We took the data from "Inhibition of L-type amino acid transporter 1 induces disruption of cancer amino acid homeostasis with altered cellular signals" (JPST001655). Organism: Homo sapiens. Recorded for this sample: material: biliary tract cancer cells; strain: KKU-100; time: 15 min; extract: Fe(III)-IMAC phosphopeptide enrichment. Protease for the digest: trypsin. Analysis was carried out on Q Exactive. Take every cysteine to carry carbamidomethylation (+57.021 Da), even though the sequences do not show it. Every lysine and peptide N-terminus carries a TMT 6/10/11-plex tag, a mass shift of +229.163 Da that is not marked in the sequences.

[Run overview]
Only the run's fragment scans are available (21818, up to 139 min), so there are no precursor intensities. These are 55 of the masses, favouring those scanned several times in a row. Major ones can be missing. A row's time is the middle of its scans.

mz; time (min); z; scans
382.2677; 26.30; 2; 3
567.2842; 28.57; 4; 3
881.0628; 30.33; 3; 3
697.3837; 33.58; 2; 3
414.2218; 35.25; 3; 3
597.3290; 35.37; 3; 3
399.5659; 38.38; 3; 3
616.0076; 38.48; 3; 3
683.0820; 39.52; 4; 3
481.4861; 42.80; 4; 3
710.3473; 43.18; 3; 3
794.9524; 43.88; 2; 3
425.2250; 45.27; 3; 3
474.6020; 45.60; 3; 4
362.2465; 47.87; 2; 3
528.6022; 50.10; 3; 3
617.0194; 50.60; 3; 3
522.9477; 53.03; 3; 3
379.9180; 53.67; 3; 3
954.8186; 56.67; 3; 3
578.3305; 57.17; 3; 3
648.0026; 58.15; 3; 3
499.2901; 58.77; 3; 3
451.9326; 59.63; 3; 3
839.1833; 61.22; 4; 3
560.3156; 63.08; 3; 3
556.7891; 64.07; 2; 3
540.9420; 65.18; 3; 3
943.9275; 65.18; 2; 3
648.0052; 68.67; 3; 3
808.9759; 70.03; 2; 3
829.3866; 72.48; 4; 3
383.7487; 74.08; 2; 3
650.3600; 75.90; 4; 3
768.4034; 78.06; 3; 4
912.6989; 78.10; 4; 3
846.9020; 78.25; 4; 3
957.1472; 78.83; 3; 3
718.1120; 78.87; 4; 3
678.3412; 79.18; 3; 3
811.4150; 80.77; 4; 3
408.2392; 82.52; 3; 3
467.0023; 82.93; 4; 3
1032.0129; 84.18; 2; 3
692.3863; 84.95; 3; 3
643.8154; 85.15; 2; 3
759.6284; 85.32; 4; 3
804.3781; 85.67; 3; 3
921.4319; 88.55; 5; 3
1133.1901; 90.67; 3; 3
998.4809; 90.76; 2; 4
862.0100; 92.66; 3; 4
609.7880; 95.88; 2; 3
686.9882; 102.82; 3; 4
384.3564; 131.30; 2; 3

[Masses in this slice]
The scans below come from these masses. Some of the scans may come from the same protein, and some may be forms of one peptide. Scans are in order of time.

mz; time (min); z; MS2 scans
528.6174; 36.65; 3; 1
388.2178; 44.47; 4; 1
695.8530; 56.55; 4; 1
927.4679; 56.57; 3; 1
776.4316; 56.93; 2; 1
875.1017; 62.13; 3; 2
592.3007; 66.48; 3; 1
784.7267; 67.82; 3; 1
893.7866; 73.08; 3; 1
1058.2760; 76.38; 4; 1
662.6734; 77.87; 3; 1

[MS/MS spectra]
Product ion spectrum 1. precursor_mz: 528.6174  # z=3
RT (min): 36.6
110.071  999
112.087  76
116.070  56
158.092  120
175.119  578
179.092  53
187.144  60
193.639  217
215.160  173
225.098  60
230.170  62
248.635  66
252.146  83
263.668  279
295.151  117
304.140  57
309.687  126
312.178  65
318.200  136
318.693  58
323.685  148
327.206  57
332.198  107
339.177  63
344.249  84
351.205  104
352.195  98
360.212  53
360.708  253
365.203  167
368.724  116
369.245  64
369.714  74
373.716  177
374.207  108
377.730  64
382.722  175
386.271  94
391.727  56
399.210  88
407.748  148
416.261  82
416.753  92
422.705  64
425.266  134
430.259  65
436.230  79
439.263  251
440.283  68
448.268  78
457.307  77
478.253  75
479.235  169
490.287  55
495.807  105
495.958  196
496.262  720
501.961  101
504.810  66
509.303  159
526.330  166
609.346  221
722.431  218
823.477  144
Identified fragments: 175.119 is y1 +R | 312.178 is y2 +H | 399.210 is y3 +S | 496.262 is y4 +P | 248.635 is y4(2+) | 609.346 is y5 +L | 722.431 is y6 +L | 823.477 is y7 +T | 386.271 is b1 +R | 193.639 is b1(2+) | 457.307 is b2 +A | 158.092 is y1-NH3 | 295.151 is y2-NH3 | 478.253 is y4-H2O | 479.235 is y4-NH3 | 440.283 is b2-NH3 | 526.330 is b3-H3PO4 | 263.668 is b3-H3PO4(2+) | 304.140 is b3-NH3(2+) | 332.198 is b4-H3PO4(2+) | 382.722 is b5-H3PO4(2+) | 422.705 is b5-H2O(2+) | 439.263 is b6-H3PO4(2+) | 495.807 is b7-H3PO4(2+) | 495.958 is parent-H3PO4(3+) | 225.098 is internal SH | 352.195 is internal HTL | 110.071 is Imm-H | 112.087 is Imm-R-NH3 | 230.170 is cleaved tag
Candidate peptides:
1. RAS(+79.97)HTLLPSHR (confidence 99%)

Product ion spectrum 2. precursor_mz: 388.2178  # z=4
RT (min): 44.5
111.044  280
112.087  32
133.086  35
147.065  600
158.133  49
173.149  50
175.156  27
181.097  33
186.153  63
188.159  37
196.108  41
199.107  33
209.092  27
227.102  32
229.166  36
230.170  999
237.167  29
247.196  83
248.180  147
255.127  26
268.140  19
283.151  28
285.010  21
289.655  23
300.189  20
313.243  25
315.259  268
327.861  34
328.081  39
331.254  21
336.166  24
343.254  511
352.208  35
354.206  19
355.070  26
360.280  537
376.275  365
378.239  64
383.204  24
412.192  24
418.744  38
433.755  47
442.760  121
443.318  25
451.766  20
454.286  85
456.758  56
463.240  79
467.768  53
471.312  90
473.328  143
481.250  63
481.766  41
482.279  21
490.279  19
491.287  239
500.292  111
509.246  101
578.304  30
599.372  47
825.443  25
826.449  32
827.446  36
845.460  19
Identified fragments: 376.275 is y1 +K | 473.328 is y2 +P | 237.167 is y2(2+) | 343.254 is b1 +L | 471.312 is b2 +Q | 599.372 is y4-H3PO4 | 300.189 is y4-H3PO4(2+) | 378.239 is y5-H3PO4(2+) | 442.760 is y6-H3PO4(2+) | 491.287 is y7-H3PO4(2+) | 454.286 is b2-NH3 | 418.744 is b5-NH3(2+) | 490.279 is b7-H3PO4(2+) | 315.259 is a1 | 443.318 is a2 | 383.204 is internal PER | 112.087 is Imm-R-NH3 | 230.170 is cleaved tag
Candidate peptides:
1. LQPERGS(+79.97)PK (confidence 99%)

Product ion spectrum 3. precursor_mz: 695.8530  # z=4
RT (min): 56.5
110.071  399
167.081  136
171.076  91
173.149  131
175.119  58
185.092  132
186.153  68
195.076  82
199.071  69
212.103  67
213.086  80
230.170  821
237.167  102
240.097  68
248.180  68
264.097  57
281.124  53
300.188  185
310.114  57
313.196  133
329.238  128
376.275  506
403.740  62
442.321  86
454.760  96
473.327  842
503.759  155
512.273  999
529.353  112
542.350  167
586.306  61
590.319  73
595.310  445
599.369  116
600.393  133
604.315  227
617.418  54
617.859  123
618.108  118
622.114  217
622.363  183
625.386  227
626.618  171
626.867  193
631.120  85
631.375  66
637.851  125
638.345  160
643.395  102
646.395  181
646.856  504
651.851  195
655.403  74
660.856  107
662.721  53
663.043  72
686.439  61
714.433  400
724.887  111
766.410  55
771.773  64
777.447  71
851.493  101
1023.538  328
Identified fragments: 376.275 is y1 +K | 473.327 is y2 +P | 237.167 is y2(2+) | 329.238 is b1 +V | 442.321 is b2 +L | 529.353 is b3 +S | 600.393 is b4 +A | 714.433 is b5 +N | 851.493 is b6 +H | 454.760 is b7(2+) +G | 1023.538 is b8 +D | 512.273 is b8(2+) | 604.315 is b10(2+) +PS | 660.856 is b11(2+) +I | 724.887 is b12(2+) +Q | 542.350 is y3-H3PO4 | 643.395 is y4-H3PO4 | 503.759 is b8-NH3(2+) | 595.310 is b10-H2O(2+) | 651.851 is b11-H2O(2+) | 766.410 is b13-H2O(2+) | 686.439 is a5 | 167.081 is internal PS-H2O | 185.092 is internal PS | 213.086 is internal DP | 310.114 is internal HGD | 110.071 is Imm-H | 230.170 is cleaved tag
Candidate peptides:
1. VLSANHGDPSIQTSGSEQTS(+79.97)PK selected as M+2 (confidence 95%)

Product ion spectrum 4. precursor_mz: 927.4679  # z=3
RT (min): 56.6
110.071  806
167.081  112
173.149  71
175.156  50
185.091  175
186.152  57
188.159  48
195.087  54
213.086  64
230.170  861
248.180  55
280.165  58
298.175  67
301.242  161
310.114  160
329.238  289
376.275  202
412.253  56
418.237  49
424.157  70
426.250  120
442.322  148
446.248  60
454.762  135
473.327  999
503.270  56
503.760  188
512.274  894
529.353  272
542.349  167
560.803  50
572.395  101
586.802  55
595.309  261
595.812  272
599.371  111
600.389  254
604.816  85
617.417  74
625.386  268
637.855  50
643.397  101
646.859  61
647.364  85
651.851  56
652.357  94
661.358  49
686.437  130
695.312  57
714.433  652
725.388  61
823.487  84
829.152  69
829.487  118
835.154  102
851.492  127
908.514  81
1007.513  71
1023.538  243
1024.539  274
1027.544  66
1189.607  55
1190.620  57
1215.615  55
Identified fragments: 376.275 is y1 +K | 473.327 is y2 +P | 329.238 is b1 +V | 442.322 is b2 +L | 529.353 is b3 +S | 600.389 is b4 +A | 714.433 is b5 +N | 851.492 is b6 +H | 426.250 is b6(2+) | 908.514 is b7 +G | 454.762 is b7(2+) | 1023.538 is b8 +D | 512.274 is b8(2+) | 560.803 is b9(2+) +P | 542.349 is y3-H3PO4 | 643.397 is y4-H3PO4 | 446.248 is b7-NH3(2+) | 503.270 is b8-H2O(2+) | 503.760 is b8-NH3(2+) | 1189.607 is b10-H2O | 595.309 is b10-H2O(2+) | 651.851 is b11-H2O(2+) | 301.242 is a1 | 572.395 is a4 | 686.437 is a5 | 167.081 is internal PS-H2O | 185.091 is internal PS | 195.087 is internal HG | 213.086 is internal DP | 280.165 is internal PSI-H2O | 298.175 is internal PSI | 310.114 is internal HGD | 424.157 is internal NHGD | 110.071 is Imm-H | 230.170 is cleaved tag | 595.812 is b10-H2O(2+) M+1 | 652.357 is b11-H2O(2+) M+1 | 1024.539 is b8 M+1 | 1190.620 is b10-H2O M+1
Candidate peptides:
1. VLSANHGDPSIQTSGSEQTS(+79.97)PK selected as M+2 (confidence 75%)
2. VLSANHGDPS(+79.97)IQTSGSEQTSPK selected as M+2 (confidence 20%)
Same sequence; the site is what is uncertain.

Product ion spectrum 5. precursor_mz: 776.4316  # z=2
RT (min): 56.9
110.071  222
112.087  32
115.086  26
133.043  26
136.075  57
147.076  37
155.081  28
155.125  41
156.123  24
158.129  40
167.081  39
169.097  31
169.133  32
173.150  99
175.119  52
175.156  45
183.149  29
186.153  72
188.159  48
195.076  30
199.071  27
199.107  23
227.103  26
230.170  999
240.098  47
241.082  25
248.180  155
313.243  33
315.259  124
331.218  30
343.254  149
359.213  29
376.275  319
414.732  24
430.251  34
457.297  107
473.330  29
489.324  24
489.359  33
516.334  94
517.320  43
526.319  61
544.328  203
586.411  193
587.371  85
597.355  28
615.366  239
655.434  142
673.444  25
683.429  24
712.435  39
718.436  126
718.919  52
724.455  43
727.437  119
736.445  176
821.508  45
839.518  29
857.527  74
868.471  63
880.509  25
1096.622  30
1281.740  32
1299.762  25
Identified fragments: 376.275 is y1 +K | 489.359 is y2 +I | 586.411 is y3 +P | 343.254 is b1 +I | 457.297 is b2 +N | 544.328 is b3 +S | 615.366 is b4 +A | 655.434 is y4-H3PO4 | 839.518 is y6-H3PO4 | 526.319 is b3-H2O | 597.355 is b4-H2O | 868.471 is b7-H3PO4 | 315.259 is a1 | 516.334 is a3 | 587.371 is a4 | 727.437 is parent-H3PO4(2+) | 230.170 is cleaved tag
Candidate peptides:
1. INSAPSS(+79.97)PIK (confidence 65%)
2. INSAPS(+79.97)SPIK (confidence 35%)
Same sequence; the site is what is uncertain.

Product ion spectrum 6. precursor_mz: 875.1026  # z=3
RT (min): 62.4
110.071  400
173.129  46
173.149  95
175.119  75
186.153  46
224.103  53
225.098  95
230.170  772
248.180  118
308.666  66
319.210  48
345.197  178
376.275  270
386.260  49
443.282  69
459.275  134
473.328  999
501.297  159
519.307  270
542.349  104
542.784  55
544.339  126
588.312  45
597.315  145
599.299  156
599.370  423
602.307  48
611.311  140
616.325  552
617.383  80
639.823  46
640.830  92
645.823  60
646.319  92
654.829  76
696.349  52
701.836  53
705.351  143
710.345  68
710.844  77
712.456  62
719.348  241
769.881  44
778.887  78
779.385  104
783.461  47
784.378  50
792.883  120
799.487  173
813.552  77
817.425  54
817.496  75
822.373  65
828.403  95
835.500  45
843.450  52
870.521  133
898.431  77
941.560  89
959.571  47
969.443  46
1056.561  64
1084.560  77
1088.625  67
Identified fragments: 376.275 is y1 +K | 473.328 is y2 +P | 617.383 is y4 +GS | 817.496 is y6 +SI | 959.571 is y8 +AA | 701.836 is y11(2+) +S(+79.97)EF | 345.197 is b1 +D | 501.297 is b2 +R | 616.325 is b3 +N(+0.98) | 308.666 is b3(2+) | 843.450 is b6 +GIG | 1084.560 is b9 +PGS | 542.784 is b9(2+) | 611.311 is b10(2+) +H | 542.349 is y3-H2O | 599.370 is y4-H2O | 712.456 is y5-H2O | 799.487 is y6-H2O | 870.521 is y7-H2O | 941.560 is y8-H2O | 1088.625 is y9-H2O | 599.299 is b3-NH3 | 602.307 is b10-H2O(2+) | 645.823 is b11-H3PO4(2+) | 710.345 is b12-H3PO4(2+) | 898.431 is b16-H3PO4(2+) | 1056.561 is a9 | 225.098 is internal SH | 110.071 is Imm-H | 230.170 is cleaved tag | 646.319 is b11-H3PO4(2+) M+1 | 710.844 is b12-H3PO4(2+) M+1
Candidate peptides:
1. DRN(+0.98)GIGPGSHS(+79.97)EFAASIGSPK (confidence 85%)

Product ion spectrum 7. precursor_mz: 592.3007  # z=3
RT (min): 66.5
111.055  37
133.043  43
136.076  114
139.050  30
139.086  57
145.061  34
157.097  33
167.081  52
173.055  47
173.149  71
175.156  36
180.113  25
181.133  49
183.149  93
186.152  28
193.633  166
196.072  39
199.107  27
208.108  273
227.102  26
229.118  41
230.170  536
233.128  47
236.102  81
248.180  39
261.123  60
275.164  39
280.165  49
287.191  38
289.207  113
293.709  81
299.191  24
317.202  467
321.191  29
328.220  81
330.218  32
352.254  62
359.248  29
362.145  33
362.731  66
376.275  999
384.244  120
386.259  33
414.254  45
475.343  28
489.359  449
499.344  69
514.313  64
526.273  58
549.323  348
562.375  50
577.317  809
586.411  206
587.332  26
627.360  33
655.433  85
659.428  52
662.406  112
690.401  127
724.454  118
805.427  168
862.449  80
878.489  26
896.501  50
Identified fragments: 376.275 is y1 +K | 489.359 is y2 +I | 586.411 is y3 +P | 293.709 is y3(2+) | 317.202 is b1 +S | 414.254 is b2 +P | 577.317 is b3 +Y | 690.401 is b4 +I | 805.427 is b5 +D | 862.449 is b6 +G | 359.248 is y1-NH3 | 655.433 is y4-H3PO4 | 328.220 is y4-H3PO4(2+) | 289.207 is a1 | 386.259 is a2 | 549.323 is a3 | 662.406 is a4 | 145.061 is internal DG-CO | 173.055 is internal DG | 229.118 is internal ID | 233.128 is internal PY-CO | 261.123 is internal PY | 133.043 is Imm-C(cam) | 136.076 is Imm-Y | 230.170 is cleaved tag
Candidate peptides:
1. SPYIDGCS(+79.97)PIK (confidence 99%)

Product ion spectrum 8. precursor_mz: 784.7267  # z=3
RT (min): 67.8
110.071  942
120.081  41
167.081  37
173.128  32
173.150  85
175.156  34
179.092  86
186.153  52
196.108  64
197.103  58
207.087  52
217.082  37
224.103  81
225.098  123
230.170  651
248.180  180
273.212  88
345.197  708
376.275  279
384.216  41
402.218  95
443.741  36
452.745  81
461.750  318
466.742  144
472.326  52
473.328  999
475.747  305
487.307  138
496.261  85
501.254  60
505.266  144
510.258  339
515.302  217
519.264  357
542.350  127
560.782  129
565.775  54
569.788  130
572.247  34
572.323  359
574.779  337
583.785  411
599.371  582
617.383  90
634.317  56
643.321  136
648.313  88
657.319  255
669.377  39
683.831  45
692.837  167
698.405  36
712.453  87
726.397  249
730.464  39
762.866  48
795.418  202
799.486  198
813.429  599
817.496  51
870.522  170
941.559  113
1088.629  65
Relative to scan 6, the neutral mass is about 271.13 Da lighter. Shared peaks include scan 6's y1, y2, y4 and y6. Shifted by that mass: that scan's b3 to 345.197 (b1 here), b6 to 572.323 (b4 here).
Identified fragments: 376.275 is y1 +K | 473.328 is y2 +P | 617.383 is y4 +GS | 730.464 is y5 +I | 817.496 is y6 +S | 345.197 is b1 +N(+0.98) | 402.218 is b2 +G | 515.302 is b3 +I | 572.323 is b4 +G | 669.377 is b5 +P | 726.397 is b6 +G | 542.350 is y3-H2O | 599.371 is y4-H2O | 712.453 is y5-H2O | 799.486 is y6-H2O | 870.522 is y7-H2O | 941.559 is y8-H2O | 1088.629 is y9-H2O | 795.418 is b7-H3PO4 | 466.742 is b8-H3PO4(2+) | 510.258 is b9-H3PO4(2+) | 574.779 is b10-H3PO4(2+) | 648.313 is b11-H3PO4(2+) | 683.831 is b12-H3PO4(2+) | 762.866 is b14-H3PO4(2+) | 487.307 is a3 | 698.405 is a6 | 197.103 is internal HS-CO | 207.087 is internal HS-H2O | 217.082 is internal SE | 225.098 is internal HS | 110.071 is Imm-H | 120.081 is Imm-F | 230.170 is cleaved tag
Candidate peptides:
1. N(+0.98)GIGPGS(+79.97)HSEFAASIGSPK (confidence 55%)

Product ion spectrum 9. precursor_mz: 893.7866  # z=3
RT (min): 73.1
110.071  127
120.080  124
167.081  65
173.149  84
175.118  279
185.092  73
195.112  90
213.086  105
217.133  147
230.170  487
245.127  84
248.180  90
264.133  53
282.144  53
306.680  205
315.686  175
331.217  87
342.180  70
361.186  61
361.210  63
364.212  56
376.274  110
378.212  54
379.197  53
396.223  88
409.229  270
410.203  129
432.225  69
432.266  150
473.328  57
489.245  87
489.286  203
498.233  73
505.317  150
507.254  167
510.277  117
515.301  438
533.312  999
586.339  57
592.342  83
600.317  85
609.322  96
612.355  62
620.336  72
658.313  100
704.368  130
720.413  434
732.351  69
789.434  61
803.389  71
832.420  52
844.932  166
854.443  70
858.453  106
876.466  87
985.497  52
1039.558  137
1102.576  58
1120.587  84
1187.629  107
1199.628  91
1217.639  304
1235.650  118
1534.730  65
Identified fragments: 175.118 is y1 +R | 409.229 is y3 +PH | 510.277 is y4 +T | 720.413 is y6 +PI | 658.313 is y11(2+) | 331.217 is b1 +T | 432.266 is b2 +T | 533.312 is b3 +T | 1039.558 is b8 | 789.434 is y7-H3PO4 | 876.466 is y8-H3PO4 | 1120.587 is y10-H3PO4 | 1217.639 is y11-H3PO4 | 609.322 is y11-H3PO4(2+) | 515.301 is b3-H2O | 612.355 is b4-H2O | 505.317 is a3 | 167.081 is internal PS-H2O | 185.092 is internal PS | 195.112 is internal PP | 213.086 is internal PD | 217.133 is internal PF-CO | 245.127 is internal PF | 264.133 is internal PPS-H2O | 282.144 is internal PPS | 342.180 is internal PPF | 379.197 is internal PPPS | 410.203 is internal PPSQ | 507.254 is internal PPPSQ | 620.336 is internal PPPSQI | 110.071 is Imm-H | 120.080 is Imm-F | 230.170 is cleaved tag
Candidate peptides:
1. TTTPPPSQIPDPPFSS(+79.97)PITPHR (confidence 98%)

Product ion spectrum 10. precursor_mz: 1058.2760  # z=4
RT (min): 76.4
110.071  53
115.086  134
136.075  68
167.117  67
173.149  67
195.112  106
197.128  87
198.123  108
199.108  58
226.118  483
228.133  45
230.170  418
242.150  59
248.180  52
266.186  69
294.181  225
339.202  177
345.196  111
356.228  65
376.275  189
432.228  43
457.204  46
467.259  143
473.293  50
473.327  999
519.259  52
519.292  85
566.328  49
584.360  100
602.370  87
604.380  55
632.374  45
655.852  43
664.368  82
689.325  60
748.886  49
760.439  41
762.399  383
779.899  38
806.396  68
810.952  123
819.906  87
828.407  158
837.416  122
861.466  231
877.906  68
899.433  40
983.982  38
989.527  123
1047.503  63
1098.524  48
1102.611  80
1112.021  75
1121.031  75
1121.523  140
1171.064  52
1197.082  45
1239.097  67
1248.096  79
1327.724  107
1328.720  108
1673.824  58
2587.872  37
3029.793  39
Identified fragments: 376.275 is y1 +K | 473.327 is y2 +P | 602.370 is y3 +E | 762.399 is y4 +C | 861.466 is y5 +V | 989.527 is y6 +Q | 1102.611 is y7 +L | 1327.724 is y9 +PQ | 664.368 is y9(2+) | 810.952 is y12(2+) +PPV | 345.196 is b1 +D | 432.228 is b2 +S | 519.259 is b3 +S | 779.899 is b10(2+) | 1673.824 is b11 +D | 837.416 is b11(2+) | 584.360 is y3-H2O | 655.852 is y9-NH3(2+) | 689.325 is b5-H2O | 828.407 is b11-H2O(2+) | 1121.031 is b17-H3PO4(2+) | 167.117 is internal PP-CO | 195.112 is internal PP | 197.128 is internal PV | 198.123 is internal PQ-CO | 199.108 is internal TP | 226.118 is internal PQ | 228.133 is internal QV | 242.150 is internal QL | 294.181 is internal PPV | 339.202 is internal PQL | 467.259 is internal PQLQ | 473.293 is internal KD | 519.292 is internal PPVPQ | 566.328 is internal PQLQV | 632.374 is internal PPVPQL | 136.075 is Imm-Y | 230.170 is cleaved tag | 1121.523 is b17-H3PO4(2+) M+1 | 1328.720 is y9 M+1
Candidate peptides:
1. DSSTSYTETKDPSS(+79.97)GQEVATPPVPQLQVCEPK (confidence 30%)
2. DSSTSYTETKDPS(+79.97)SGQEVATPPVPQLQVCEPK (confidence 30%)
3. DSST(+79.97)SYTETKDPSSGQEVATPPVPQLQVCEPK (confidence 10%)
4. DSSTS(+79.97)YTETKDPSSGQEVATPPVPQLQVCEPK (confidence 10%)
Same sequence; the site is what is uncertain.

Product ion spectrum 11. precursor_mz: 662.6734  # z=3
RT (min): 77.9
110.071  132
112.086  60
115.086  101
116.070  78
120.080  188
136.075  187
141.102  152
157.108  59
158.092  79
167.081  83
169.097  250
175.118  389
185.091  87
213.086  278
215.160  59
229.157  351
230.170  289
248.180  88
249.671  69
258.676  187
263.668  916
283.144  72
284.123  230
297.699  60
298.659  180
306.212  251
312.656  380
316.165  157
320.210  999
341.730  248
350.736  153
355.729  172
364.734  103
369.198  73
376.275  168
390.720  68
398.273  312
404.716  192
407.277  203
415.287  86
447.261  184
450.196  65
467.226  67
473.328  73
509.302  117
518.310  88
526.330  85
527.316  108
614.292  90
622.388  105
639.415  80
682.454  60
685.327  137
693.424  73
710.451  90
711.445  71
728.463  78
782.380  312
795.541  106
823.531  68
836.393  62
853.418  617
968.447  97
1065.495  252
Identified fragments: 175.118 is y1 +R | 467.226 is y3 +YE | 614.292 is y4 +F | 685.327 is y5 +A | 782.380 is y6 +P | 853.418 is y7 +A | 968.447 is y8 +D | 1065.495 is y9 +P | 229.157 is b2(2+) +AR | 312.656 is b3(2+) +S(+79.97) | 369.198 is b4(2+) +L | 404.716 is b5(2+) +A | 157.108 is y1-H2O | 158.092 is y1-NH3 | 450.196 is y3-NH3 | 836.393 is y7-NH3 | 526.330 is b3-H3PO4 | 263.668 is b3-H3PO4(2+) | 639.415 is b4-H3PO4 | 320.210 is b4-H3PO4(2+) | 710.451 is b5-H3PO4 | 355.729 is b5-H3PO4(2+) | 823.531 is b6-H3PO4 | 518.310 is b8-H3PO4(2+) | 141.102 is internal AP-CO | 169.097 is internal AP | 185.091 is internal PD-CO | 213.086 is internal PD | 284.123 is internal PDA | 316.165 is internal PAF | 112.086 is Imm-R-NH3 | 120.080 is Imm-F | 136.075 is Imm-Y | 230.170 is cleaved tag
Candidate peptides:
1. ARS(+79.97)LAIPDAPAFYER (confidence 99%)

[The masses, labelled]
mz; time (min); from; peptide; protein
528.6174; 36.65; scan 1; RAS(+79.97)HTLLPSHR; ACIN1
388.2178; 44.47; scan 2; LQPERGS(+79.97)PK; ACIN1
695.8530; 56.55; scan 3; VLSANHGDPSIQTSGSEQTS(+79.97)PK selected as M+2; BICC1
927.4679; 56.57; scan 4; VLSANHGDPSIQTSGSEQTS(+79.97)PK selected as M+2 (site uncertain); BICC1
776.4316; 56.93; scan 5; INSAPSS(+79.97)PIK (site uncertain); E2F8
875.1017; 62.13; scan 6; DRN(+0.98)GIGPGSHS(+79.97)EFAASIGSPK; BICC1
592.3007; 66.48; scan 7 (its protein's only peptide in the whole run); SPYIDGCS(+79.97)PIK; BORA (rests on one peptide)
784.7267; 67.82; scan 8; N(+0.98)GIGPGS(+79.97)HSEFAASIGSPK (uncertain); BICC1, if the peptide is right
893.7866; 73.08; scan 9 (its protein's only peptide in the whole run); TTTPPPSQIPDPPFSS(+79.97)PITPHR; NBEAL1 (rests on one peptide)
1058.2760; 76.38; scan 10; DSSTSYTETKDPSS(+79.97)GQEVATPPVPQLQVCEPK (only a guess); ACIN1, if the peptide is right
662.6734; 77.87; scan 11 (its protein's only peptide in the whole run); ARS(+79.97)LAIPDAPAFYER; ENTR1 (rests on one peptide)

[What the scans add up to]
- Scans 1 and 2: 2 peptides of Apoptotic chromatin condensation inducer in the nucleus (ACIN1, Q9UKV3). These scans cover residues 559-569 and 723-731 of its 1341 residues. Scan 10 may belong here too.
- Scans 3, 4 and 6: 2 peptides of Protein bicaudal C homolog 1 (BICC1, Q9H694). These scans cover residues 593-614 and 818-838 of its 974 residues. Scan 8 may belong here too.